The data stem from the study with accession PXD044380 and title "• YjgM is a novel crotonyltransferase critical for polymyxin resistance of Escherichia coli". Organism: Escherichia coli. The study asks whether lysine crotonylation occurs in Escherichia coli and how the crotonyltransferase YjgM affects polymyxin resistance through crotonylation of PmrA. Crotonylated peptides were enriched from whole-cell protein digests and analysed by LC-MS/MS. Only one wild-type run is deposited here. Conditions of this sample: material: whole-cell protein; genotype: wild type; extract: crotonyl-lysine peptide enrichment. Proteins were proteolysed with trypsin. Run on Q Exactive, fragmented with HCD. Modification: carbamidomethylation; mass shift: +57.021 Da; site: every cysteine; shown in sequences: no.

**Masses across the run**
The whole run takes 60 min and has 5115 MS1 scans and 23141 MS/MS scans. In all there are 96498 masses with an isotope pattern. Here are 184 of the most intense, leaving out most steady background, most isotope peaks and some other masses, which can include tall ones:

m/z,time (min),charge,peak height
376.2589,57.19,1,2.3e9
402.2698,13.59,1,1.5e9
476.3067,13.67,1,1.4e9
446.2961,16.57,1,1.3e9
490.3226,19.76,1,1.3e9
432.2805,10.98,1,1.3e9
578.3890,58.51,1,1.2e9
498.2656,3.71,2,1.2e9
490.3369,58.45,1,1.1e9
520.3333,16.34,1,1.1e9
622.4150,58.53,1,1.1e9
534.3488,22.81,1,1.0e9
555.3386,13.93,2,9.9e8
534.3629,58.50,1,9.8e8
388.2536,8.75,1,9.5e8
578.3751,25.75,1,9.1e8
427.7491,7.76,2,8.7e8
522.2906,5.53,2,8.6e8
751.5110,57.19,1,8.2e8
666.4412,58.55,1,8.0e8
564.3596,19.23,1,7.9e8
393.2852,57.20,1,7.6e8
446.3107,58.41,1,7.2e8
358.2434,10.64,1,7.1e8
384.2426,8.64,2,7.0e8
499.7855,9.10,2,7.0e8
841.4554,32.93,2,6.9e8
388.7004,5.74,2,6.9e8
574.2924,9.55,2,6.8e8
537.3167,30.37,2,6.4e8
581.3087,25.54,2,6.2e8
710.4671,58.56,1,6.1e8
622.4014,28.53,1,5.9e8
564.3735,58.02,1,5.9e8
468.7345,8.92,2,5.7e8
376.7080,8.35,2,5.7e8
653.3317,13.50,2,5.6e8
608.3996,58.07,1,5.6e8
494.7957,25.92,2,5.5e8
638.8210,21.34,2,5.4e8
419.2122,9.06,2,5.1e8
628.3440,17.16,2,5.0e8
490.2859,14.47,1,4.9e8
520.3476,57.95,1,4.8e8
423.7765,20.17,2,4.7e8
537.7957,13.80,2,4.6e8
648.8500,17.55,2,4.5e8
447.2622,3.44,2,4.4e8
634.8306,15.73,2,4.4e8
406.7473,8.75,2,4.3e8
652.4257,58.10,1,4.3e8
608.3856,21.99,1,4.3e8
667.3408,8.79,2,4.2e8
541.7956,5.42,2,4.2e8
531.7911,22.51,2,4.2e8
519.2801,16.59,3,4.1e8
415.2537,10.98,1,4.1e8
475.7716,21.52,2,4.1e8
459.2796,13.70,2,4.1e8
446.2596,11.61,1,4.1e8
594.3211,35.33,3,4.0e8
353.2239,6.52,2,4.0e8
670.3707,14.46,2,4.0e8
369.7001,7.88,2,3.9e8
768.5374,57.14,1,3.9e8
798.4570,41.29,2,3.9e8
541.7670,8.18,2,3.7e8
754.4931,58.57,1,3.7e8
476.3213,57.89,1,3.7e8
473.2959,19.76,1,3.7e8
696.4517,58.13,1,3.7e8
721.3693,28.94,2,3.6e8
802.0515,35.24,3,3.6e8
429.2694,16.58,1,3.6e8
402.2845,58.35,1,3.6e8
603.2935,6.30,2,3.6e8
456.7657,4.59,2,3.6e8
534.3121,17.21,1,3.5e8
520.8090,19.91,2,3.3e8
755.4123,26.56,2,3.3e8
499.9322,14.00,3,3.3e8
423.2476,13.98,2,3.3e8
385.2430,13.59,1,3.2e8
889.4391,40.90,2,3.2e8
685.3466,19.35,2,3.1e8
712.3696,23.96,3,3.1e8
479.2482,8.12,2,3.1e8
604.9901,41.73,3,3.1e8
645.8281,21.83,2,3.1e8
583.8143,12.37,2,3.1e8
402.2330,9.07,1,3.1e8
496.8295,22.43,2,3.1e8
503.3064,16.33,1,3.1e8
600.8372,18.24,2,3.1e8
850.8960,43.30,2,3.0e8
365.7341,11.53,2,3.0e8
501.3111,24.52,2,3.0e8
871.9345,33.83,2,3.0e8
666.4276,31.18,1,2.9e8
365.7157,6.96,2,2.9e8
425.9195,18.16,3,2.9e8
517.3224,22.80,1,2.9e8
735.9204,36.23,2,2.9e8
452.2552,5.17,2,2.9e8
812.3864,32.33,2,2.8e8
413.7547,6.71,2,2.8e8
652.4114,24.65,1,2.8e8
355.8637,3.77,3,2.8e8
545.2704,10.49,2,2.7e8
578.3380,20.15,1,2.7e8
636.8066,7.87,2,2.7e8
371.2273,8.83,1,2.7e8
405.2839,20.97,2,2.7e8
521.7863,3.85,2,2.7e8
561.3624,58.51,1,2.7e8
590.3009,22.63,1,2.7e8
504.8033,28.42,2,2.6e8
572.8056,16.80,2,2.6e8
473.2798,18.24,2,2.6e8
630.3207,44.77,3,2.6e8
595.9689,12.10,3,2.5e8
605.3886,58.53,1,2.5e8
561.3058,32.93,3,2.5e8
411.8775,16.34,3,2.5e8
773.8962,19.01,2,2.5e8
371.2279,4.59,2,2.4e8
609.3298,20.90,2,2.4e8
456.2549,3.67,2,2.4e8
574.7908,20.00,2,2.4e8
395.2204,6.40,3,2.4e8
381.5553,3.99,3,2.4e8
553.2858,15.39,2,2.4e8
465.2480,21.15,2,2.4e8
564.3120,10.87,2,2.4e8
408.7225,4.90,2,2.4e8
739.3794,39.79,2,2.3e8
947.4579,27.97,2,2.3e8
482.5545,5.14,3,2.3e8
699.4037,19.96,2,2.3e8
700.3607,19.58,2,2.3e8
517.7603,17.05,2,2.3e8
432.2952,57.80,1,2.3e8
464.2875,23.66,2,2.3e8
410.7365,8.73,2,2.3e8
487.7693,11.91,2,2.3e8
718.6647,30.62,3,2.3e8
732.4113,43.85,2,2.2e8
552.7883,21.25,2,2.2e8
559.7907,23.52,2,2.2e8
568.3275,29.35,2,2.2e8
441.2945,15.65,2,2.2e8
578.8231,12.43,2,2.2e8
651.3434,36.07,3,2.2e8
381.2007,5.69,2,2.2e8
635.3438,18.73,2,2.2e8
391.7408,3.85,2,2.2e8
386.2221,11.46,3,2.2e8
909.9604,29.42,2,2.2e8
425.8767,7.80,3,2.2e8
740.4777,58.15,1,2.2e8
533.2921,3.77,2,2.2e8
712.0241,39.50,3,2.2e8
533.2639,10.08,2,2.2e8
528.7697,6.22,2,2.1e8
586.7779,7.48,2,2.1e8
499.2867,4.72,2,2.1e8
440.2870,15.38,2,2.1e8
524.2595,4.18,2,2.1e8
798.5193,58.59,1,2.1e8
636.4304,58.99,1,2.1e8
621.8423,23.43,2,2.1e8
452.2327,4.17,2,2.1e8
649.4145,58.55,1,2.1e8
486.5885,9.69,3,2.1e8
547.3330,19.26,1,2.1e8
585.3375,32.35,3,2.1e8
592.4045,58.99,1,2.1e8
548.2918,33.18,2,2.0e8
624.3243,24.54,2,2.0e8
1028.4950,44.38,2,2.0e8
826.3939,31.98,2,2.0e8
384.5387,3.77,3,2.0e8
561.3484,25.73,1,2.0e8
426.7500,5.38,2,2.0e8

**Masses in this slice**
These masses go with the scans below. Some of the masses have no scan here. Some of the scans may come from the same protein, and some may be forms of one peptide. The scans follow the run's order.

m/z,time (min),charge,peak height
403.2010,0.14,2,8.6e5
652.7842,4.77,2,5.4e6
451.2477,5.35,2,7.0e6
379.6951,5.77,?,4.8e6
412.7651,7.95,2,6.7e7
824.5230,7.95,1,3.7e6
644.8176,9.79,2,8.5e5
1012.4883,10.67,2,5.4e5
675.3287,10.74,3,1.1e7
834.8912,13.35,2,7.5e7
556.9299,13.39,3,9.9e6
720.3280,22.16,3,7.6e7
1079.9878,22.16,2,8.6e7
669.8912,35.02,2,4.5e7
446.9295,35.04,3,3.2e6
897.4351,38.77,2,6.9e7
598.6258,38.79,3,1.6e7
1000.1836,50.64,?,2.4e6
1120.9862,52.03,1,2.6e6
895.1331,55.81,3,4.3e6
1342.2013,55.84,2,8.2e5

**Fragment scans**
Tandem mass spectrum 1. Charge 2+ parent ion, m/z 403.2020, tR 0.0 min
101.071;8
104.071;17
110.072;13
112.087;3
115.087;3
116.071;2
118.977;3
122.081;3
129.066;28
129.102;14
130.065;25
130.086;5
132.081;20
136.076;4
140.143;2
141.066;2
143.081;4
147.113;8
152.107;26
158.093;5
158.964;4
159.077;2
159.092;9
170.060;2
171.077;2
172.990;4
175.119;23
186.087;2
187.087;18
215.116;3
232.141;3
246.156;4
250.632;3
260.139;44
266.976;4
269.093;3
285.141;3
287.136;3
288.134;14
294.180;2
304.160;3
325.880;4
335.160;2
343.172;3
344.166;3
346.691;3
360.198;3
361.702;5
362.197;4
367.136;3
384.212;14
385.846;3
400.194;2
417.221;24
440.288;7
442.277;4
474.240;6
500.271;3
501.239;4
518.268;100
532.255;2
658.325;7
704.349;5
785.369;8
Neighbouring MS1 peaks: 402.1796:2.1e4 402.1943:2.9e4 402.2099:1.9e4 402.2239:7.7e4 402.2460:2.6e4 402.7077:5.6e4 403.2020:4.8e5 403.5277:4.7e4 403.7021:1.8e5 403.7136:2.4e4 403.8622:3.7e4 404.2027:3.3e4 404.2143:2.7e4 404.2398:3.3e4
Fragment annotation: 101.071: immonium Q | 112.087: immonium R-NH3 | 141.066: int(TG-H2O) | 158.093: y1-NH3 | 159.077: int(TG) | 159.092: immonium W | 175.119: y1 | 186.087: int(GQ) | 215.116: y2-NH3 | 232.141: y2 | 250.632: y5-H2O 2+ | 260.139: a2 | 287.136: int(TGQ) | 288.134: b2 | 343.172: y3-NH3 | 344.166: y6-NH3 2+ | 360.198: y3 | 400.194: y4-NH3 | 417.221: y4 | 501.239: y5-NH3 | 518.268: y5 | 704.349: y6
Best match: TWTGQGR
Estimated confidence: 99%

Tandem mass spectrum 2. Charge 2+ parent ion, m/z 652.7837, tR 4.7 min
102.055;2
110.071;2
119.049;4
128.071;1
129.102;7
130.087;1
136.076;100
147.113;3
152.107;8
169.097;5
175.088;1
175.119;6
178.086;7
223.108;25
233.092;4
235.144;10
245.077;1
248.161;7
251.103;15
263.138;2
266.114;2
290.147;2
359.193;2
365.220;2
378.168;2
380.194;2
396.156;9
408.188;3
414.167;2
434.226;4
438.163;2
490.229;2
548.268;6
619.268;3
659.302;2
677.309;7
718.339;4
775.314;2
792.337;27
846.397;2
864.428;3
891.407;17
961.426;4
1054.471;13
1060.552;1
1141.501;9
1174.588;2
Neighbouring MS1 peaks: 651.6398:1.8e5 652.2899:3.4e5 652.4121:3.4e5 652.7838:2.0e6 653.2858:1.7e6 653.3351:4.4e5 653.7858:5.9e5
Fragment annotation: 102.055: immonium E | 129.102: y1-H2O | 130.087: y1-NH3 | 136.076: immonium Y | 147.113: y1 | 223.108: a2 | 233.092: b2-H2O | 235.144: int(YV-CO) | 245.077: int(DE) | 248.161: y2 | 251.103: b2 | 263.138: int(YV) | 359.193: y3-H2O | 378.168: int(YVD) | 396.156: b3-H2O | 414.167: b3 | 434.226: y4 | 548.268: y5 | 659.302: y6-H2O | 677.309: y6 | 775.314: y7-NH3 | 792.337: y7 | 891.407: y8 | 1054.471: y9 | 1141.501: y10
Best match: YSYVDENGETK
Estimated confidence: 99%

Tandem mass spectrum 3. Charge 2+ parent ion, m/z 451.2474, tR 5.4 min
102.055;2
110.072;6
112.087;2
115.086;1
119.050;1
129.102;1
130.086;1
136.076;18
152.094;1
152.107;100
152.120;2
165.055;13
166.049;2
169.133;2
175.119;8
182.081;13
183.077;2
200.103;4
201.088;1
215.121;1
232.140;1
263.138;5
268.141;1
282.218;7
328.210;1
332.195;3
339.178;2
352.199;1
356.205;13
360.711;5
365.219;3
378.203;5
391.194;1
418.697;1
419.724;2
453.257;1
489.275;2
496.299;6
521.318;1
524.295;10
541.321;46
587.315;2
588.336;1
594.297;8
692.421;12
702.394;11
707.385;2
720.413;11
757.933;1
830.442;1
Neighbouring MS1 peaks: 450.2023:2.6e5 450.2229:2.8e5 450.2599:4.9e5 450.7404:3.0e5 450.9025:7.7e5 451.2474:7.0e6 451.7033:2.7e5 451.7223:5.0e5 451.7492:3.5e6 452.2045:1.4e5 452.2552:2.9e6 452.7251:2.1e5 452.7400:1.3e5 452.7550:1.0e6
Fragment annotation: 112.087: immonium R-NH3 | 136.076: immonium Y | 182.081: y1 | 183.077: b2-NH3 | 200.103: b2 | 328.210: a3 | 339.178: b3-NH3 | 352.199: b6-NH3 2+ | 356.205: b3 | 360.711: b6 2+ | 365.219: int(PAK[+68.0262]) | 378.203: y2 | 453.257: b4 | 496.299: a5 | 521.318: int(RPAK[+68.0262]) | 524.295: b5 | 692.421: a6 | 702.394: y5 | 720.413: b6
Best match: AQRPAK[+68.0262]Y
Estimated confidence: 90%

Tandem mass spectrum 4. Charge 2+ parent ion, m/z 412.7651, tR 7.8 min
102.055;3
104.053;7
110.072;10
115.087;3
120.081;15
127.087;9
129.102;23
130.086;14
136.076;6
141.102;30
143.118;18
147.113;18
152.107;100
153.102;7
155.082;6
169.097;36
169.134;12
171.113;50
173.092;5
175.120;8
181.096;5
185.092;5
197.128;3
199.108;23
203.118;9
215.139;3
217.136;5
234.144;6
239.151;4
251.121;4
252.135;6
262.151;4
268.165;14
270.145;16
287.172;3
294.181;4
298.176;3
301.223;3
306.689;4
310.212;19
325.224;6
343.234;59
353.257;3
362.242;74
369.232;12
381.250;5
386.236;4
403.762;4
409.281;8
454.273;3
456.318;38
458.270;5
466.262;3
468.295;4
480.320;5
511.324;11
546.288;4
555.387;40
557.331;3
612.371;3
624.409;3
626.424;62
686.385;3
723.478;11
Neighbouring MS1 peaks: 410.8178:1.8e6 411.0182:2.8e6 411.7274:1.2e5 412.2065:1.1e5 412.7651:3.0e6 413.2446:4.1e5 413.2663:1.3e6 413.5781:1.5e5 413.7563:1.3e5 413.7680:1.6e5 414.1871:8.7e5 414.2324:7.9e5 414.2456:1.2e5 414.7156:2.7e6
Fragment annotation: 129.102: y1-H2O | 130.086: y1-NH3 | 141.102: int(PA-CO) | 147.113: y1 | 169.097: int(PA) | 171.113: a2 | 181.096: b2-H2O | 199.108: b2 | 252.135: b3-H2O | 268.165: int(PAV) | 270.145: b3 | 310.212: int(IK[+68.0262]) | 325.224: y2-H2O | 343.234: y2 | 362.242: y6 2+ | 381.250: int(PAVI) | 403.762: precursor-H2O 2+ | 409.281: int(VIK[+68.0262]) | 456.318: y3 | 480.320: int(AVIK[+68.0262]) | 555.387: y4 | 626.424: y5 | 723.478: y6
Best match: TPAVIK[+68.0262]K
Estimated confidence: 99%

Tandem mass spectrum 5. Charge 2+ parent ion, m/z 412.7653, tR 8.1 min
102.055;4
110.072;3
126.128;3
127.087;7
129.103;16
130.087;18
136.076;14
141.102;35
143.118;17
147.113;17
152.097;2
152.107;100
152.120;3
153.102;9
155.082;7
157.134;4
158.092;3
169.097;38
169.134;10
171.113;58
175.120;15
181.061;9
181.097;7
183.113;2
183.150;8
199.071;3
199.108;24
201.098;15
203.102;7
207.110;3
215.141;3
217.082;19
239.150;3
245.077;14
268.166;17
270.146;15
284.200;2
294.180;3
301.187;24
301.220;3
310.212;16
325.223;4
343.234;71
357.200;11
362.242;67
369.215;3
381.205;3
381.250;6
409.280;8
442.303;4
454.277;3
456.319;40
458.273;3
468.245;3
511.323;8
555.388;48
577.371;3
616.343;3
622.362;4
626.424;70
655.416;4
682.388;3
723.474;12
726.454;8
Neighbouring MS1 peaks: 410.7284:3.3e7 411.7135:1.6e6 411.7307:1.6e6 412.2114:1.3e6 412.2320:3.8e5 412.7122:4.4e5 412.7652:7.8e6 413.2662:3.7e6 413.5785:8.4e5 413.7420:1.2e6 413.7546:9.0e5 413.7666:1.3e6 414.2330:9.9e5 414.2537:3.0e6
Same precursor as scan 4 and at about the same time. Shared peaks include scan 4's b3, y1, y2, y3, y4, y5, y6 and y6 2+.
Fragment annotation: 129.103: y1-H2O | 130.087: y1-NH3 | 141.102: int(PA-CO) | 147.113: y1 | 169.097: int(PA) | 171.113: a2 | 181.097: b2-H2O | 199.108: b2 | 268.166: int(PAV) | 270.146: b3 | 284.200: int(AVI) | 310.212: int(IK[+68.0262]) | 325.223: y2-H2O | 343.234: y2 | 362.242: y6 2+ | 369.215: b4 | 381.250: int(PAVI) | 409.280: int(VIK[+68.0262]) | 456.319: y3 | 555.388: y4 | 577.371: int(PAVIK[+68.0262]) | 626.424: y5 | 723.474: y6
Best match: TPAVIK[+68.0262]K
Estimated confidence: 99%

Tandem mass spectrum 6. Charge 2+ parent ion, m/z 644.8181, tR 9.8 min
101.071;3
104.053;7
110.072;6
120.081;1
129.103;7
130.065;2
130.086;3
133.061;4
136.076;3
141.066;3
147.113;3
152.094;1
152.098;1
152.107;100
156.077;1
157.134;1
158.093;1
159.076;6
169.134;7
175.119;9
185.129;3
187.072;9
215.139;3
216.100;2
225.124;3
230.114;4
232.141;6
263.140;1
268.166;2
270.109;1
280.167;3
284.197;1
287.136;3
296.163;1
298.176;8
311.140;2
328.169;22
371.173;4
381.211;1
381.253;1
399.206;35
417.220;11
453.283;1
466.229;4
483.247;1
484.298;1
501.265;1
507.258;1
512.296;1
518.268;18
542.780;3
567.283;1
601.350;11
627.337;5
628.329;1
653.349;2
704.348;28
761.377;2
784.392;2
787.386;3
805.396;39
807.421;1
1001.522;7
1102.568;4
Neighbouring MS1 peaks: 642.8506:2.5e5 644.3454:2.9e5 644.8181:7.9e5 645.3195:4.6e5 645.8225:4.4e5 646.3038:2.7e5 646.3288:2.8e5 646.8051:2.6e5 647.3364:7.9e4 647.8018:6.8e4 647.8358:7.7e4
Against scan 1, this peptide measures about 483.23 Da heavier. The peaks in common include that scan's y1, y2, y4, y5 and y6.
Fragment annotation: 101.071: immonium Q | 158.093: y1-NH3 | 159.076: a2 | 175.119: y1 | 187.072: b2 | 232.141: y2 | 270.109: b3-H2O | 287.136: int(TGQ) | 417.220: y4 | 466.229: b4-H2O | 501.265: y8 2+ | 518.268: y5 | 542.780: y9-H2O 2+ | 567.283: b5-H2O | 704.348: y6 | 787.386: y7-H2O | 805.396: y7 | 1001.522: y8 | 1102.568: y9
Best match: GETK[+68.0262]TWTGQGR
Estimated confidence: 90%

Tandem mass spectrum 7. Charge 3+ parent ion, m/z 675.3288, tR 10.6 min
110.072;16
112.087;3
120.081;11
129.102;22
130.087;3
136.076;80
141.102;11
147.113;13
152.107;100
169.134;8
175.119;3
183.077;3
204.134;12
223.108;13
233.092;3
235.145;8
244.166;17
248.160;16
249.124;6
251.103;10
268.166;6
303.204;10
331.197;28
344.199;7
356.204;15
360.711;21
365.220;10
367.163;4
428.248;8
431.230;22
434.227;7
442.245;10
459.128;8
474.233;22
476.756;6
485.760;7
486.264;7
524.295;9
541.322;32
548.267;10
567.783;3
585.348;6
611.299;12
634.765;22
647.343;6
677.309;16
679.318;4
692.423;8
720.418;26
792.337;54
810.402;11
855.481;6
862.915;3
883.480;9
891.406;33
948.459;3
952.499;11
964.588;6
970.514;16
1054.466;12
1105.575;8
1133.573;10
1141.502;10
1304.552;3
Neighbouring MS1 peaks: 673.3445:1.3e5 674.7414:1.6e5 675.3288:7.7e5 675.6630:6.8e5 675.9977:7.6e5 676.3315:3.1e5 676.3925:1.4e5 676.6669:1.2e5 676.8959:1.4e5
Against scan 3, the neutral mass is about 1122.48 Da heavier. Recurring here: scan 3's b3, b5, b6 and b6 2+. Shifted by that mass: that scan's y1 to 1304.552 (y11 here).
Fragment annotation: 112.087: immonium R-NH3 | 129.102: y1-H2O | 130.087: y1-NH3 | 136.076: immonium Y | 147.113: y1 | 183.077: b2-NH3 | 223.108: int(YS-CO) | 233.092: int(YS-H2O) | 248.160: y2 | 251.103: int(YS) | 268.166: int(AK[+68.0262]) | 356.204: b3 | 360.711: b6 2+ | 365.220: int(PAK[+68.0262]) | 431.230: int(AK[+68.0262]Y) | 434.227: y4 | 442.245: b7 2+ | 476.756: b8-H2O 2+ | 485.760: b8 2+ | 486.264: b8 2+ iso1 | 524.295: b5 | 548.267: y5 | 677.309: y6 | 692.423: a6 | 720.418: b6 | 792.337: y7 | 855.481: a7 | 883.480: b7 | 891.406: y8 | 952.499: b8-H2O | 970.514: b8 | 1054.466: y9 | 1105.575: a9 | 1133.573: b9 | 1141.502: y10 | 1304.552: y11
Best match: AQRPAK[+68.0262]YSYVDENGETK
Estimated confidence: 99%

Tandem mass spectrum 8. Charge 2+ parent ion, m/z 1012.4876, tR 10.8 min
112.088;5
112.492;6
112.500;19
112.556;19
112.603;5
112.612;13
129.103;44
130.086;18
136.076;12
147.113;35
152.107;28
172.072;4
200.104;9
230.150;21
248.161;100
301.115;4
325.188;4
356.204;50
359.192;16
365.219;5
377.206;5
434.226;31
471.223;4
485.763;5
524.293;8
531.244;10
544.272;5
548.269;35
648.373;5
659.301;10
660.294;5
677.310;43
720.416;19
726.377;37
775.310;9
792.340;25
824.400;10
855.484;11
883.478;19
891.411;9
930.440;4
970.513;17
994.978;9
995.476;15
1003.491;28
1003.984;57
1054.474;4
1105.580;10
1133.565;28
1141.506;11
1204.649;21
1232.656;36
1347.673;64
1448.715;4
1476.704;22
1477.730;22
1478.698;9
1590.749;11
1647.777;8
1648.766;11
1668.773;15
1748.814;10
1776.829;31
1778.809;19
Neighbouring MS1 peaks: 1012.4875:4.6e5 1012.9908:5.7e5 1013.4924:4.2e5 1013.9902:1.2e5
Same neutral mass as scan 7, at another charge and at about the same time. Recurring here: scan 7's y2, y4, y5, y6, y7, y8, y9 and y10.
Fragment annotation: 112.088: immonium R-NH3 | 129.103: y1-H2O | 130.086: y1-NH3 | 136.076: immonium Y | 147.113: y1 | 172.072: int(NG) | 200.104: b2 | 230.150: y2-H2O | 248.161: y2 | 301.115: int(ENG) | 356.204: b3 | 359.192: y3-H2O | 365.219: int(PAK[+68.0262]) | 377.206: y3 | 434.226: y4 | 485.763: b8 2+ | 524.293: b5 | 531.244: y5-NH3 | 548.269: y5 | 659.301: y6-H2O | 660.294: y6-NH3 | 677.310: y6 | 720.416: b6 | 775.310: y7-NH3 | 792.340: y7 | 824.400: b14 2+ | 855.484: a7 | 883.478: b7 | 891.411: y8 | 930.440: b16-H2O 2+ | 970.513: b8 | 1003.491: precursor-H2O 2+ | 1003.984: precursor-NH3 2+ | 1054.474: y9 | 1105.580: a9 | 1133.565: b9 | 1141.506: y10 | 1204.649: a10 | 1232.656: b10 | 1347.673: b11 | 1448.715: a12 | 1476.704: b12 | 1590.749: b13 | 1647.777: b14 | 1668.773: y14 | 1776.829: b15
Best match: AQRPAK[+68.0262]YSYVDENGETK
Estimated confidence: 99%

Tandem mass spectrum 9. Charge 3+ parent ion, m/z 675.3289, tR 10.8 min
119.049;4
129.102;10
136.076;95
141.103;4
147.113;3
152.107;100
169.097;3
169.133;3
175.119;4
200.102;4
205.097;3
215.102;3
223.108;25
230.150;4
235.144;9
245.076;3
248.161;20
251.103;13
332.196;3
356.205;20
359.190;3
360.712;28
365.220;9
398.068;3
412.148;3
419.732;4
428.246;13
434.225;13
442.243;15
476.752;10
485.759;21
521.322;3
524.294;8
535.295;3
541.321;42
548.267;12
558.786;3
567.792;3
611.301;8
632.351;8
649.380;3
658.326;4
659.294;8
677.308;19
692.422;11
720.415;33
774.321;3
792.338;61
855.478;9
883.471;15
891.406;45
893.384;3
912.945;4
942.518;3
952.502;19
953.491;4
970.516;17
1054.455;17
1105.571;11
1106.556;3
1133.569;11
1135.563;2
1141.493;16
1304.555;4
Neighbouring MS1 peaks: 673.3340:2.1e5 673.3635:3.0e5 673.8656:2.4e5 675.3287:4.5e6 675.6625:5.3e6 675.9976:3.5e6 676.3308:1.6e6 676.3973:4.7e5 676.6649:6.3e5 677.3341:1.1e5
The same precursor as scan 7 and at about the same time. The peaks in common include scan 7's y4, y5, y6, y7, y8, y9, y10 and y11.
Fragment annotation: 129.102: y1-H2O | 136.076: immonium Y | 141.103: int(PA-CO) | 147.113: y1 | 169.097: int(PA) | 200.102: b2 | 215.102: int(VD) | 223.108: int(YS-CO) | 230.150: y2-H2O | 245.076: int(DE) | 248.161: y2 | 251.103: int(YS) | 356.205: b3 | 359.190: y3-H2O | 360.712: b6 2+ | 365.220: int(PAK[+68.0262]) | 434.225: y4 | 442.243: b7 2+ | 476.752: b8-H2O 2+ | 485.759: b8 2+ | 521.322: int(RPAK[+68.0262]) | 524.294: b5 | 548.267: y5 | 558.786: b9-NH3 2+ | 659.294: y6-H2O | 677.308: y6 | 692.422: a6 | 720.415: b6 | 774.321: y7-H2O | 792.338: y7 | 883.471: b7 | 891.406: y8 | 912.945: y15 2+ | 942.518: a8 | 952.502: b8-H2O | 953.491: b8-NH3 | 970.516: b8 | 1054.455: y9 | 1133.569: b9 | 1141.493: y10 | 1304.555: y11
Best match: AQRPAK[+68.0262]YSYVDENGETK
Estimated confidence: 99%

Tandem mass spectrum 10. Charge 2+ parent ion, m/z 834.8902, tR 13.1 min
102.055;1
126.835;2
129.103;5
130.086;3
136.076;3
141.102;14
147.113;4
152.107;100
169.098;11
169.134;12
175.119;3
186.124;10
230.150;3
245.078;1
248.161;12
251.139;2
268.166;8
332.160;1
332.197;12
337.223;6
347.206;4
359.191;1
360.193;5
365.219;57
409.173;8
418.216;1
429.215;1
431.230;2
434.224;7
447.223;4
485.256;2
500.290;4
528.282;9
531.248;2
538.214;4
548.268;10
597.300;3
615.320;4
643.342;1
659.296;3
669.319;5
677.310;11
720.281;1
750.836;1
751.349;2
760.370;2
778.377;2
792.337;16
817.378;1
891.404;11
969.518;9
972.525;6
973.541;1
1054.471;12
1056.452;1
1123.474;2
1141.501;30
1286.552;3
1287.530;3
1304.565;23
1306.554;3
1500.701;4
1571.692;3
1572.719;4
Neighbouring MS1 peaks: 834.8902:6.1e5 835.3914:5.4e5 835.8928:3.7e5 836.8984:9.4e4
Against scan 8, this peptide measures about 355.19 Da lighter. Shared peaks include that scan's y2, y4, y5, y6, y7, y8, y9 and y10. Shifted by that mass: scan 8's b5 to 169.098 (b2 here), b6 to 365.219 (b3 here), b7 to 528.282 (b4 here), b8 to 615.320 (b5 here), b9 to 778.377 (b6 here).
Fragment annotation: 102.055: immonium E | 129.103: y1-H2O | 130.086: y1-NH3 | 136.076: immonium Y | 141.102: a2 | 147.113: y1 | 169.098: b2 | 230.150: y2-H2O | 245.078: int(DE) | 248.161: y2 | 268.166: int(AK[+68.0262]) | 332.197: int(K[+68.0262]Y-CO) | 337.223: a3 | 347.206: b3-H2O | 359.191: y3-H2O | 360.193: int(K[+68.0262]Y) | 365.219: b3 | 429.215: int(K[+68.0262]YS-H2O) | 431.230: int(AK[+68.0262]Y) | 434.224: y4 | 447.223: int(K[+68.0262]YS) | 500.290: a4 | 528.282: b4 | 548.268: y5 | 597.300: b5-H2O | 615.320: b5 | 659.296: y6-H2O | 677.310: y6 | 760.370: b6-H2O | 778.377: b6 | 792.337: y7 | 891.404: y8 | 1054.471: y9 | 1141.501: y10 | 1286.552: y11-H2O | 1287.530: y11-NH3 | 1304.565: y11
Best match: PAK[+68.0262]YSYVDENGETK
Estimated confidence: 90%

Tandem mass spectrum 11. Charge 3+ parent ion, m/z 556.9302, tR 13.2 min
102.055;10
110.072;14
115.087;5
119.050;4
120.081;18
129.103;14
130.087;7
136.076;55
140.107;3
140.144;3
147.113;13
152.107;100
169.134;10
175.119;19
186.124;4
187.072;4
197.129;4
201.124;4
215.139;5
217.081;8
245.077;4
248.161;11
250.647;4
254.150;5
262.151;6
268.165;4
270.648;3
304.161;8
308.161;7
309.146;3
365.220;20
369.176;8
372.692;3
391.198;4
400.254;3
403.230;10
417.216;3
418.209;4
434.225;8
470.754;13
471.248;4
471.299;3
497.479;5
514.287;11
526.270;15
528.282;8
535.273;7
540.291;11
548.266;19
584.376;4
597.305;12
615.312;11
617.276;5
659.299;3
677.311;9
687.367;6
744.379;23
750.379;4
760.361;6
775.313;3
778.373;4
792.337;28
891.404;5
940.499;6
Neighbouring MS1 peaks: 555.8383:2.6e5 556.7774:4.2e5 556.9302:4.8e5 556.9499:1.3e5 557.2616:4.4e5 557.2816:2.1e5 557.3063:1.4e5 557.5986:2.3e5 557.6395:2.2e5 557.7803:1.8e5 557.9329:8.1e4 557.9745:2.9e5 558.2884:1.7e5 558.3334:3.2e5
The same neutral mass as scan 10, at another charge and at about the same time. Recurring here: that scan's b6, y1, y2, y4, y5, y6, y7 and y8.
Fragment annotation: 102.055: immonium E | 129.103: y1-H2O | 130.087: y1-NH3 | 136.076: immonium Y | 147.113: y1 | 248.161: y2 | 308.161: b5 2+ | 365.220: b3 | 434.225: y4 | 528.282: b4 | 548.266: y5 | 597.305: b5-H2O | 615.312: b5 | 659.299: y6-H2O | 677.311: y6 | 750.379: a6 | 760.361: b6-H2O | 775.313: y7-NH3 | 778.373: b6 | 792.337: y7 | 891.404: y8
Best match: PAK[+68.0262]YSYVDENGETK
Estimated confidence: 90%

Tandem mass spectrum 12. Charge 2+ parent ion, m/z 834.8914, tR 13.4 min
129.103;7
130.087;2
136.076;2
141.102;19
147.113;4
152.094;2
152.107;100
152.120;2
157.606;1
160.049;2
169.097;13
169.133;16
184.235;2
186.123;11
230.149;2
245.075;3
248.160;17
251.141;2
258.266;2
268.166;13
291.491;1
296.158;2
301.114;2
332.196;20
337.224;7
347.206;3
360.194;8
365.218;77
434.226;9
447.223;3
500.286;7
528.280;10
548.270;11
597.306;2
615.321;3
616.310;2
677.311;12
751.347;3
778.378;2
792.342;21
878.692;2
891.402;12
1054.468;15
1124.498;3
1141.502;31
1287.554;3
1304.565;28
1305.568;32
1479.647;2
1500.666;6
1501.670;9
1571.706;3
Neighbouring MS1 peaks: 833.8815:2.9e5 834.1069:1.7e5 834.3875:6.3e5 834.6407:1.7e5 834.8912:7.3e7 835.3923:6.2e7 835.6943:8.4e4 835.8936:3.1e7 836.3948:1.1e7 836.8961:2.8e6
The same neutral mass as scan 11, at another charge and at about the same time. The peaks in common include scan 11's b6, y1, y2, y4, y5, y6, y7 and y8.
Fragment annotation: 129.103: y1-H2O | 130.087: y1-NH3 | 136.076: immonium Y | 141.102: a2 | 147.113: y1 | 169.097: b2 | 230.149: y2-H2O | 245.075: int(DE) | 248.160: y2 | 268.166: int(AK[+68.0262]) | 301.114: int(ENG) | 332.196: int(K[+68.0262]Y-CO) | 337.224: a3 | 347.206: b3-H2O | 360.194: int(K[+68.0262]Y) | 365.218: b3 | 434.226: y4 | 447.223: int(K[+68.0262]YS) | 500.286: a4 | 528.280: b4 | 548.270: y5 | 597.306: b5-H2O | 615.321: b5 | 677.311: y6 | 778.378: b6 | 792.342: y7 | 891.402: y8 | 1054.468: y9 | 1141.502: y10 | 1287.554: y11-NH3 | 1304.565: y11 | 1305.568: y11 iso1 | 1500.666: y12 | 1501.670: y12 iso1 | 1571.706: y13
Best match: PAK[+68.0262]YSYVDENGETK
Estimated confidence: 90%

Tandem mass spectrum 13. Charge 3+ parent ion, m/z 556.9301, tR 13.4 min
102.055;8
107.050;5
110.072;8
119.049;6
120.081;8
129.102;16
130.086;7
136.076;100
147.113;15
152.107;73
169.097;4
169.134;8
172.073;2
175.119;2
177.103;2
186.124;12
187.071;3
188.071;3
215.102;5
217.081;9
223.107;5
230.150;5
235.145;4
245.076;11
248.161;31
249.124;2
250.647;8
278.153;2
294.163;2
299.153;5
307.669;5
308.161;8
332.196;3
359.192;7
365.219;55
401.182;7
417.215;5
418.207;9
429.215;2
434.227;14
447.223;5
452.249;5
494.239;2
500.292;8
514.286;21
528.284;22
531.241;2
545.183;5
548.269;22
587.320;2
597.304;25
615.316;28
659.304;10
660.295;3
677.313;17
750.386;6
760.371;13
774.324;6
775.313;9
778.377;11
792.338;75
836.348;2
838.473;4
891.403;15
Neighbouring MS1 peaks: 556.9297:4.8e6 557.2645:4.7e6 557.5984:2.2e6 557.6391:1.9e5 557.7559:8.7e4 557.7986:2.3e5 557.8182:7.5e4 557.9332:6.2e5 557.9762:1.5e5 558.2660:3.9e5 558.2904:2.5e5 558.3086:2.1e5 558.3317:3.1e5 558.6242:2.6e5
The same neutral mass as scan 12, in a different charge state and at about the same time. Recurring here: that scan's b6, y1, y2, y4, y5, y6, y7 and y8.
Fragment annotation: 102.055: immonium E | 129.102: y1-H2O | 130.086: y1-NH3 | 136.076: immonium Y | 147.113: y1 | 169.097: b2 | 172.073: int(NG) | 187.071: int(GE) | 215.102: int(VD) | 217.081: int(DE-CO) | 230.150: y2-H2O | 245.076: int(DE) | 248.161: y2 | 299.153: b5-H2O 2+ | 308.161: b5 2+ | 359.192: y3-H2O | 365.219: b3 | 429.215: int(K[+68.0262]YS-H2O) | 434.227: y4 | 447.223: int(K[+68.0262]YS) | 528.284: b4 | 531.241: y5-NH3 | 548.269: y5 | 587.320: a5 | 597.304: b5-H2O | 615.316: b5 | 659.304: y6-H2O | 677.313: y6 | 750.386: a6 | 760.371: b6-H2O | 774.324: y7-H2O | 775.313: y7-NH3 | 778.377: b6 | 792.338: y7 | 891.403: y8
Best match: PAK[+68.0262]YSYVDENGETK
Estimated confidence: 90%

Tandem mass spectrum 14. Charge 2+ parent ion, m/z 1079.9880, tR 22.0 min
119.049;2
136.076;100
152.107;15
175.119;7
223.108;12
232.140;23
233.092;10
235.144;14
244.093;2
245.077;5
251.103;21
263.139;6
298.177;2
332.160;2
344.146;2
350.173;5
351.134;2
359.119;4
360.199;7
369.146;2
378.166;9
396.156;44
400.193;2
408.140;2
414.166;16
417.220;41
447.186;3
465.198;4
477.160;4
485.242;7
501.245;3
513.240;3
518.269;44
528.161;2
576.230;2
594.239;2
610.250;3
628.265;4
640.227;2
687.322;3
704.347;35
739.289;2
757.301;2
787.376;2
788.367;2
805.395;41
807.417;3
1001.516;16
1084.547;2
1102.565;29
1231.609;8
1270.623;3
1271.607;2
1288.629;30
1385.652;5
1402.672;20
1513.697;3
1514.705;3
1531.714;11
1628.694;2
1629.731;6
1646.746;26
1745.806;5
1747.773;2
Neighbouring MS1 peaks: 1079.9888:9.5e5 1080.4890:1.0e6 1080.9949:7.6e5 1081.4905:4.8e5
Against scan 6, this peptide measures about 870.34 Da heavier. Shared peaks include scan 6's y1, y2, y4, y5, y6, y7, y8 and y9.
Fragment annotation: 136.076: immonium Y | 175.119: y1 | 223.108: a2 | 232.140: y2 | 233.092: b2-H2O | 235.144: int(YV-CO) | 244.093: int(EN) | 245.077: int(DE) | 251.103: b2 | 263.139: int(YV) | 298.177: int(TK[+68.0262]) | 332.160: int(SYV-H2O) | 344.146: int(VDE) | 350.173: int(SYV) | 359.119: int(DEN) | 360.199: y3 | 378.166: int(YVD) | 396.156: b3-H2O | 400.193: y4-NH3 | 414.166: b3 | 417.220: y4 | 465.198: int(SYVD) | 485.242: a4 | 501.245: y5-NH3 | 513.240: b4 | 518.269: y5 | 610.250: b5-H2O | 628.265: b5 | 687.322: y6-NH3 | 704.347: y6 | 739.289: b6-H2O | 757.301: b6 | 788.367: y7-NH3 | 805.395: y7 | 1001.516: y8 | 1084.547: y9-H2O | 1102.565: y9 | 1231.609: y10 | 1270.623: y11-H2O | 1271.607: y11-NH3 | 1288.629: y11 | 1385.652: y12-NH3 | 1402.672: y12 | 1513.697: y13-H2O | 1514.705: y13-H2O iso1 | 1531.714: y13 | 1646.746: y14 | 1745.806: y15
Best match: YSYVDENGETK[+68.0262]TWTGQGR
Estimated confidence: 99%

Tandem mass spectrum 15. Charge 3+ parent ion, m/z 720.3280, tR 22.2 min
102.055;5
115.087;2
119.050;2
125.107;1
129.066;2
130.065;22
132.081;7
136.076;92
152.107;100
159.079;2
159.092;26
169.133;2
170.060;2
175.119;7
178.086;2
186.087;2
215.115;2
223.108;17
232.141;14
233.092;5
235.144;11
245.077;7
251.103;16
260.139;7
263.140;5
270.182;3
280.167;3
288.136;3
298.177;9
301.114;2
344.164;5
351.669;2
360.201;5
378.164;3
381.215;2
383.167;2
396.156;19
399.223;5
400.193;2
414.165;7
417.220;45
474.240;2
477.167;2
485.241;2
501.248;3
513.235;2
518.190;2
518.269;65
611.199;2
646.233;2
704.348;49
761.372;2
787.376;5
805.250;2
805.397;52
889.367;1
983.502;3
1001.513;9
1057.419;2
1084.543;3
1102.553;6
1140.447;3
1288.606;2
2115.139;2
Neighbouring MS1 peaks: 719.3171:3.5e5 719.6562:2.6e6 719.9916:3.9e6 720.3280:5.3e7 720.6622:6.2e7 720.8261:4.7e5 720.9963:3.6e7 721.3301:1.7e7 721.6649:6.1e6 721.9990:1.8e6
The same neutral mass as scan 14, in a different charge state and at about the same time. The peaks in common include scan 14's y1, y2, y3, y4, y5, y6, y7 and y8.
Fragment annotation: 102.055: immonium E | 136.076: immonium Y | 159.092: immonium W | 175.119: y1 | 186.087: int(GQ) | 215.115: y2-NH3 | 223.108: a2 | 232.141: y2 | 233.092: b2-H2O | 235.144: int(YV-CO) | 245.077: int(DE) | 251.103: b2 | 260.139: int(TW-CO) | 263.140: int(YV) | 270.182: int(TK[+68.0262]-CO) | 280.167: int(TK[+68.0262]-H2O) | 288.136: int(TW) | 298.177: int(TK[+68.0262]) | 301.114: int(ENG) | 344.164: y6-NH3 2+ | 360.201: y3 | 378.164: int(YVD) | 381.215: int(TK[+68.0262]T-H2O) | 396.156: b3-H2O | 399.223: int(TK[+68.0262]T) | 400.193: y4-NH3 | 414.165: b3 | 417.220: y4 | 485.241: a4 | 513.235: b4 | 518.269: y5 | 704.348: y6 | 805.397: y7 | 983.502: y8-H2O | 1001.513: y8 | 1057.419: b9 | 1140.447: b10-H2O
Best match: YSYVDENGETK[+68.0262]TWTGQGR
Estimated confidence: 99%

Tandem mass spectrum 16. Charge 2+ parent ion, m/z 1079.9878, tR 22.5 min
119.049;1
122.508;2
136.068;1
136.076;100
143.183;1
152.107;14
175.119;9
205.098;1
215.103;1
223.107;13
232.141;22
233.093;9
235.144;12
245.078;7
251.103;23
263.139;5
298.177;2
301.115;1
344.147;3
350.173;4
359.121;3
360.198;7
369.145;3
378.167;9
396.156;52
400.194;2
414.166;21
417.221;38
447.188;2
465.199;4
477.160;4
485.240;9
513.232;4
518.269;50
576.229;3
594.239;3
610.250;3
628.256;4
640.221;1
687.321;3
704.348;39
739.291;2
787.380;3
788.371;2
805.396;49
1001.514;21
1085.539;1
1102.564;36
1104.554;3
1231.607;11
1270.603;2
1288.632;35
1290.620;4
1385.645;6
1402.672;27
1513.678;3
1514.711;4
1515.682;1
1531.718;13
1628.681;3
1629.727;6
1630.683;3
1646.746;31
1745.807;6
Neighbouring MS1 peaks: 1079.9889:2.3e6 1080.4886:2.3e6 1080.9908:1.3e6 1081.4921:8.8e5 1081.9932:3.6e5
The same precursor as scan 14. Recurring here: that scan's y8, y9, y10, y11, y12, y13, y14 and y15.
Fragment annotation: 136.076: immonium Y | 175.119: y1 | 215.103: int(VD) | 223.107: a2 | 232.141: y2 | 233.093: b2-H2O | 235.144: int(YV-CO) | 245.078: int(DE) | 251.103: b2 | 263.139: int(YV) | 298.177: int(TK[+68.0262]) | 301.115: int(ENG) | 344.147: int(VDE) | 350.173: int(SYV) | 359.121: int(DEN) | 360.198: y3 | 378.167: int(YVD) | 396.156: b3-H2O | 400.194: y4-NH3 | 414.166: b3 | 417.221: y4 | 465.199: int(SYVD) | 485.240: a4 | 513.232: b4 | 518.269: y5 | 610.250: b5-H2O | 628.256: b5 | 687.321: y6-NH3 | 704.348: y6 | 739.291: b6-H2O | 787.380: y7-H2O | 788.371: y7-NH3 | 805.396: y7 | 1001.514: y8 | 1085.539: y9-NH3 | 1102.564: y9 | 1231.607: y10 | 1288.632: y11 | 1385.645: y12-NH3 | 1402.672: y12 | 1531.718: y13 | 1629.727: y14-NH3 | 1646.746: y14 | 1745.807: y15
Best match: YSYVDENGETK[+68.0262]TWTGQGR
Estimated confidence: 99%

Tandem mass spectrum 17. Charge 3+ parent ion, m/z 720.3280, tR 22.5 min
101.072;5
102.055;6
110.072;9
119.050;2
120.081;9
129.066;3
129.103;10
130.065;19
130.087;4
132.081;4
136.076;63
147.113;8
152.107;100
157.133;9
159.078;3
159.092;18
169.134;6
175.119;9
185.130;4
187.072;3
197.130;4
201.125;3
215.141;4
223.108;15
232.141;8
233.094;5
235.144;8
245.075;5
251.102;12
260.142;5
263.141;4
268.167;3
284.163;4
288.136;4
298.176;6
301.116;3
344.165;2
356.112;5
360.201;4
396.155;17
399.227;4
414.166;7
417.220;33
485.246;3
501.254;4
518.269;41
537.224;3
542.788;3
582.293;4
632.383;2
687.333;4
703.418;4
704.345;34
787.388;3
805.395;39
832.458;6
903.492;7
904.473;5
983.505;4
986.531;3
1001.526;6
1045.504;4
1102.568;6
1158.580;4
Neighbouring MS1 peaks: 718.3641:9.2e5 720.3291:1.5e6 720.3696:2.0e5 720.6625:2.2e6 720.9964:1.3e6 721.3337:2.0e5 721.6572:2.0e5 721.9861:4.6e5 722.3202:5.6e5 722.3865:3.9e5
The same precursor as scan 15 and at about the same time. Recurring here: scan 15's y1, y2, y3, y4, y5, y6, y7 and y8.
Fragment annotation: 101.072: immonium Q | 102.055: immonium E | 136.076: immonium Y | 159.078: int(TG) | 159.092: immonium W | 175.119: y1 | 187.072: int(GE) | 223.108: a2 | 232.141: y2 | 233.094: b2-H2O | 235.144: int(YV-CO) | 245.075: int(DE) | 251.102: b2 | 260.142: int(TW-CO) | 263.141: int(YV) | 288.136: int(TW) | 298.176: int(TK[+68.0262]) | 301.116: int(ENG) | 344.165: y6-NH3 2+ | 360.201: y3 | 396.155: b3-H2O | 399.227: int(TK[+68.0262]T) | 414.166: b3 | 417.220: y4 | 518.269: y5 | 704.345: y6 | 787.388: y7-H2O | 805.395: y7 | 983.505: y8-H2O | 1001.526: y8 | 1102.568: y9
Best match: YSYVDENGETK[+68.0262]TWTGQGR
Estimated confidence: 99%

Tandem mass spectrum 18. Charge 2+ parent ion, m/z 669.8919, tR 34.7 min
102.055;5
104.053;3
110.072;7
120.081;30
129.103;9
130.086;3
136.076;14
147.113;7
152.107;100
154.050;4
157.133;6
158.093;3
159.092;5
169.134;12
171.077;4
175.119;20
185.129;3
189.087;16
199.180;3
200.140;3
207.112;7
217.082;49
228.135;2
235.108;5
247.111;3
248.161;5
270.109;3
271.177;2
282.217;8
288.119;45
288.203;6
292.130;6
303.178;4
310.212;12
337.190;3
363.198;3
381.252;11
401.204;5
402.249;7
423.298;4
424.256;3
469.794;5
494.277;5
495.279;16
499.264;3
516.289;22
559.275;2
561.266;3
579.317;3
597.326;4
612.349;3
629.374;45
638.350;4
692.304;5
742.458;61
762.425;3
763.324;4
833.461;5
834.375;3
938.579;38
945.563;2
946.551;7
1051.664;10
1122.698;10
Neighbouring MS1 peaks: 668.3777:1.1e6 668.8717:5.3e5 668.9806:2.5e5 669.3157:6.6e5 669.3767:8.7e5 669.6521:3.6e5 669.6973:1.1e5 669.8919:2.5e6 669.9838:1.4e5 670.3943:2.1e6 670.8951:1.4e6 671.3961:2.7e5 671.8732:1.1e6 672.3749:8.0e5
Fragment annotation: 102.055: immonium E | 157.133: int(AL-CO) | 158.093: y1-NH3 | 175.119: y1 | 185.129: int(AL) | 189.087: a2 | 200.140: int(LN-CO) | 217.082: b2 | 228.135: int(LN) | 270.109: b3-H2O | 271.177: y2-NH3 | 282.217: int(LK[+68.0262]-CO) | 288.119: b3 | 288.203: y2 | 310.212: int(LK[+68.0262]) | 381.252: int(ALK[+68.0262]) | 401.204: b4 | 402.249: y3 | 423.298: int(LK[+68.0262]I) | 469.794: y7 2+ | 499.264: y4-NH3 | 516.289: y4 | 579.317: b5-H2O | 597.326: b5 | 612.349: y5-NH3 | 629.374: y5 | 742.458: y6 | 938.579: y7 | 1051.664: y8 | 1122.698: y9
Best match: SEALK[+68.0262]ILNNIR
Estimated confidence: 99%

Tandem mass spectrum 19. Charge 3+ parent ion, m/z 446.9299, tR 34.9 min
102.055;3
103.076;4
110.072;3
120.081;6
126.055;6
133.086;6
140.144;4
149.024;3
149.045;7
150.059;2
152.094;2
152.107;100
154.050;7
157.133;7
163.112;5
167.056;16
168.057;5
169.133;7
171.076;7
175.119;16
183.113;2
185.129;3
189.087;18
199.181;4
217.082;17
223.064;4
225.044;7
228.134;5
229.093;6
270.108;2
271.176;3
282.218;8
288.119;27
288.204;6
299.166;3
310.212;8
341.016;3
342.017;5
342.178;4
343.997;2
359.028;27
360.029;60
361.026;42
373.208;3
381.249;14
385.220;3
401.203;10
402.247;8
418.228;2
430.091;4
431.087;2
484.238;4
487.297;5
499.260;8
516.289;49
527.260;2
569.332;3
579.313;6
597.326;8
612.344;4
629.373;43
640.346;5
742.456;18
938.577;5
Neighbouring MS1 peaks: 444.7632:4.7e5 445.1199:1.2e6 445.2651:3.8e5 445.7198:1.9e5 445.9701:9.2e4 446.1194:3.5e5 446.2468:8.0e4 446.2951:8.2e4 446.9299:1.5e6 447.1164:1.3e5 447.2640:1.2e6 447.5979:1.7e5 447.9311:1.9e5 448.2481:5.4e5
Same neutral mass as scan 18, at another charge and at about the same time. Recurring here: scan 18's b5, y1, y2, y3, y4, y5, y6 and y7.
Fragment annotation: 102.055: immonium E | 175.119: y1 | 189.087: a2 | 217.082: b2 | 270.108: b3-H2O | 271.176: y2-NH3 | 288.119: b3 | 288.204: y2 | 299.166: b5 2+ | 342.178: int(LNN) | 373.208: a4 | 381.249: int(ALK[+68.0262]) | 385.220: y3-NH3 | 401.203: b4 | 402.247: y3 | 499.260: y4-NH3 | 516.289: y4 | 569.332: a5 | 579.313: b5-H2O | 597.326: b5 | 612.344: y5-NH3 | 629.373: y5 | 742.456: y6 | 938.577: y7
Best match: SEALK[+68.0262]ILNNIR
Estimated confidence: 99%

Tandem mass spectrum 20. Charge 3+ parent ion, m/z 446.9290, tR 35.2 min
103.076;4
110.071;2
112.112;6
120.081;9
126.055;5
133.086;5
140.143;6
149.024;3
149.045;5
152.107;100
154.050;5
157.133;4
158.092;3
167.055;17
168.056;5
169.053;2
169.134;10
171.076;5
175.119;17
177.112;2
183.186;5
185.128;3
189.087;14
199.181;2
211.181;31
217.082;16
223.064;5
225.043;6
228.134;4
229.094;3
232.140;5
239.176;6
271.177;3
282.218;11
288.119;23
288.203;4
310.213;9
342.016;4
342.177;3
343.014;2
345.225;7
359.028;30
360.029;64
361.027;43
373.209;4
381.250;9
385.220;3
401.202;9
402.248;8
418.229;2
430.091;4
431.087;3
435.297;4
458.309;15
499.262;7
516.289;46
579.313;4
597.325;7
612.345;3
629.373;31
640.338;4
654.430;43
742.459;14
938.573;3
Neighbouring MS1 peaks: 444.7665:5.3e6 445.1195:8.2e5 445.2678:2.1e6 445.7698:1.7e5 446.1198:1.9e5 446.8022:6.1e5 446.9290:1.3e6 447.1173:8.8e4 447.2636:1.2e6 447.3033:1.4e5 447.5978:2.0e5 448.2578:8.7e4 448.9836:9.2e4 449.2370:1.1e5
The same precursor as scan 19 and at about the same time. Shared peaks include scan 19's b5, y1, y2, y3, y4, y5, y6 and y7.
Fragment annotation: 158.092: y1-NH3 | 175.119: y1 | 189.087: a2 | 217.082: b2 | 271.177: y2-NH3 | 288.119: b3 | 288.203: y2 | 342.177: int(LNN) | 373.209: a4 | 381.250: int(ALK[+68.0262]) | 385.220: y3-NH3 | 401.202: b4 | 402.248: y3 | 499.262: y4-NH3 | 516.289: y4 | 579.313: b5-H2O | 597.325: b5 | 612.345: y5-NH3 | 629.373: y5 | 742.459: y6 | 938.573: y7
Best match: SEALK[+68.0262]ILNNIR
Estimated confidence: 99%

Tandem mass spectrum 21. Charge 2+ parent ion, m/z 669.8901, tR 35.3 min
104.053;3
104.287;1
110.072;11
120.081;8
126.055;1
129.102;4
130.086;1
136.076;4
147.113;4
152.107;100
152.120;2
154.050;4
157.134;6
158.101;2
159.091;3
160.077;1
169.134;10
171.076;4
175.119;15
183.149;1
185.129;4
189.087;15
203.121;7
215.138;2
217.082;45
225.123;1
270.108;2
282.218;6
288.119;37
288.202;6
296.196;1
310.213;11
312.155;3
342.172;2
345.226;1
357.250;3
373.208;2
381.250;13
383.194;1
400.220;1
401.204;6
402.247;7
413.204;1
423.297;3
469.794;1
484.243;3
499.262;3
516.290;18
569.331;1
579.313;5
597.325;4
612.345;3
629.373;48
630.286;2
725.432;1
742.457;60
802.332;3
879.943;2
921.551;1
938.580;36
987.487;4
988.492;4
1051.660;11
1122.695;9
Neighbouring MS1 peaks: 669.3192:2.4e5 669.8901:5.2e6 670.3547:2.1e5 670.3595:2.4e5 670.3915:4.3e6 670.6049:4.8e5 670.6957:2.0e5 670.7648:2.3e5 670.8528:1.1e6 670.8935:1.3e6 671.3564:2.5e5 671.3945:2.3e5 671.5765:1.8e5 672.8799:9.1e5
The same neutral mass as scan 20, at another charge and at about the same time. Shared peaks include scan 20's b5, y1, y2, y3, y4, y5, y6 and y7.
Fragment annotation: 157.134: int(AL-CO) | 175.119: y1 | 185.129: int(AL) | 189.087: a2 | 217.082: b2 | 270.108: b3-H2O | 282.218: int(LK[+68.0262]-CO) | 288.119: b3 | 288.202: y2 | 310.213: int(LK[+68.0262]) | 373.208: a4 | 381.250: int(ALK[+68.0262]) | 383.194: b4-H2O | 401.204: b4 | 402.247: y3 | 423.297: int(LK[+68.0262]I) | 469.794: y7 2+ | 499.262: y4-NH3 | 516.290: y4 | 569.331: a5 | 579.313: b5-H2O | 597.325: b5 | 612.345: y5-NH3 | 629.373: y5 | 725.432: y6-NH3 | 742.457: y6 | 921.551: y7-NH3 | 938.580: y7 | 1051.660: y8 | 1122.695: y9
Best match: SEALK[+68.0262]ILNNIR
Estimated confidence: 99%

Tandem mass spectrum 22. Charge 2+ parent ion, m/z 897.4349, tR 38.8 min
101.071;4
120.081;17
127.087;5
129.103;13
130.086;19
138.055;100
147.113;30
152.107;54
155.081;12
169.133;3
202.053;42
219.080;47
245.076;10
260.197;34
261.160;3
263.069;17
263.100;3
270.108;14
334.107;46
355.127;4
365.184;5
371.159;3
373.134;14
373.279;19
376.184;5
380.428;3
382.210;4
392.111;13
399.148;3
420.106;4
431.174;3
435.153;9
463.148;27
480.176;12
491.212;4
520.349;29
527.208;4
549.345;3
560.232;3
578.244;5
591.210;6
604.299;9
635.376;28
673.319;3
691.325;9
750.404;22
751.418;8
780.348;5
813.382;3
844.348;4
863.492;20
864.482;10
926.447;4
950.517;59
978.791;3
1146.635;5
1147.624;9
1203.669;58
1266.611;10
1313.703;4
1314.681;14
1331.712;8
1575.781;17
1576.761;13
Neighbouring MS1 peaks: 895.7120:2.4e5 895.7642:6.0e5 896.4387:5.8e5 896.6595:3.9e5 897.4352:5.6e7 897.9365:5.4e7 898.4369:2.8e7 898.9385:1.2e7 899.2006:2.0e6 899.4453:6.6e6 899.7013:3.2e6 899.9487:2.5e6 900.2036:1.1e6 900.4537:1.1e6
Fragment annotation: 101.071: immonium Q | 120.081: immonium F | 129.103: y1-H2O | 130.086: y1-NH3 | 147.113: y1 | 155.081: b2-CH4SO | 219.080: b2 | 245.076: int(DE) | 260.197: y2 | 261.160: int(FL) | 263.069: int(M[+15.9949]D) | 270.108: b3-CH4SO | 334.107: b3 | 355.127: int(DEQ-H2O) | 373.134: int(DEQ) | 373.279: y3 | 376.184: int(DFL) | 382.210: int(QGK[+68.0262]) | 392.111: int(M[+15.9949]DE) | 399.148: b4-CH4SO | 431.174: int(SLDD) | 435.153: a4 | 463.148: b4 | 491.212: int(LDDF) | 520.349: y4 | 527.208: b5-CH4SO | 591.210: b5 | 635.376: y5 | 750.404: y6 | 780.348: b7-CH4SO | 844.348: b7 | 863.492: y7 | 950.517: y8 | 1146.635: y9 | 1203.669: y10 | 1313.703: y11-H2O | 1314.681: y11-NH3 | 1331.712: y11 | 1575.781: y13
Best match: AM[+15.9949]DEQGK[+68.0262]SLDDFLIK
Estimated confidence: 99%

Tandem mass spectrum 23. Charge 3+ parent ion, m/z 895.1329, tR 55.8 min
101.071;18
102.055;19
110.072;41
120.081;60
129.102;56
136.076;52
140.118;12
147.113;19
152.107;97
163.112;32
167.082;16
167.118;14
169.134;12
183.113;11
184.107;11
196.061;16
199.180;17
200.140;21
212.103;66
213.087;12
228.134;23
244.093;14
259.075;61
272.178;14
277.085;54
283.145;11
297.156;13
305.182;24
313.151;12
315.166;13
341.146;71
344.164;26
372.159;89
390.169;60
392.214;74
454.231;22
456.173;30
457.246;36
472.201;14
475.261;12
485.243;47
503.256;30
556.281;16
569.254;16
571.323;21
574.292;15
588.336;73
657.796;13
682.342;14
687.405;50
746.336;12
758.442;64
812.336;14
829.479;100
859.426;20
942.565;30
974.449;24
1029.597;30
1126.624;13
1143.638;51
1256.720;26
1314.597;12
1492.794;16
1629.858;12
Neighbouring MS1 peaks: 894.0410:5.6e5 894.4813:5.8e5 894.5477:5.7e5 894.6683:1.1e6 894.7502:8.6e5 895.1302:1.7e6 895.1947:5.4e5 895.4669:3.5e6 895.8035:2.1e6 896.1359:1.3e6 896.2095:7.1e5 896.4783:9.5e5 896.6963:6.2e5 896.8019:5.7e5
Fragment annotation: 102.055: a1 | 129.102: y1-H2O | 147.113: y1 | 184.107: int(PN-CO) | 200.140: int(LN-CO) | 212.103: int(PN) | 213.087: b2-CH4SO | 228.134: int(LN) | 244.093: int(NE) | 259.075: b2-H2O | 277.085: b2 | 297.156: int(LNS-H2O) | 305.182: y3 | 315.166: int(LNS) | 341.146: int(PNE) | 372.159: b3-H2O | 390.169: b3 | 392.214: y4 | 454.231: int(PNEL) | 456.173: int(DPNE) | 475.261: a4 | 485.243: b4-H2O | 503.256: b4 | 556.281: b5-H2O | 574.292: b5 | 588.336: y5 | 682.342: b7-CH4SO | 687.405: y6 | 746.336: b7 | 758.442: y7 | 829.479: y8 | 859.426: b8 | 942.565: y9 | 974.449: b9 | 1029.597: y10 | 1143.638: y11 | 1256.720: y12 | 1314.597: b12
Best match: EM[+15.9949]LIADGIDPNELLNSLAAVK[+68.0262]SGTK
Estimated confidence: 99%

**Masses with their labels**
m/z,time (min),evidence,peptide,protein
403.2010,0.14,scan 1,TWTGQGR,hns (or a close relative)
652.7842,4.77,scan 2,YSYVDENGETK,hns
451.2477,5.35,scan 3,AQRPAK[+68.0262]Y,hns
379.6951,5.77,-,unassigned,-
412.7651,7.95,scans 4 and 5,TPAVIK[+68.0262]K,hns
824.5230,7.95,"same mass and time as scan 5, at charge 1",TPAVIK[+68.0262]K,hns
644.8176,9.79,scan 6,GETK[+68.0262]TWTGQGR,hns (or a close relative)
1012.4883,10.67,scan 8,AQRPAK[+68.0262]YSYVDENGETK,hns
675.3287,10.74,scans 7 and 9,AQRPAK[+68.0262]YSYVDENGETK,hns
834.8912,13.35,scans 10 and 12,PAK[+68.0262]YSYVDENGETK,hns
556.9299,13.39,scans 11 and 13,PAK[+68.0262]YSYVDENGETK,hns
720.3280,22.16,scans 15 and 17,YSYVDENGETK[+68.0262]TWTGQGR,hns
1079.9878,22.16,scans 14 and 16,YSYVDENGETK[+68.0262]TWTGQGR,hns
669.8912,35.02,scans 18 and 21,SEALK[+68.0262]ILNNIR,hns
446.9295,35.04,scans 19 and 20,SEALK[+68.0262]ILNNIR,hns
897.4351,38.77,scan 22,AM[+15.9949]DEQGK[+68.0262]SLDDFLIK,hns
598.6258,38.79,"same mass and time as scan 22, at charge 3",AM[+15.9949]DEQGK[+68.0262]SLDDFLIK,hns
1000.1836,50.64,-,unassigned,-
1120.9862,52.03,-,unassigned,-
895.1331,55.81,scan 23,EM[+15.9949]LIADGIDPNELLNSLAAVK[+68.0262]SGTK,hns
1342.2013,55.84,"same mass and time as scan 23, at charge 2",EM[+15.9949]LIADGIDPNELLNSLAAVK[+68.0262]SGTK,hns

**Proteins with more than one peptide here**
- Scans 1, 2, 3, 4, 5, 6, 7, 8, 9, 10, 11, 12, 13, 14, 15, 16, 17, 18, 19, 20, 21, 22 and 23: 11 peptides of DNA-binding protein H-NS (hns, P0ACG0). These scans cover residues 2-12, 63-87 and 91-136 of its 137 residues. 2 of the peptides could also come from a close relative.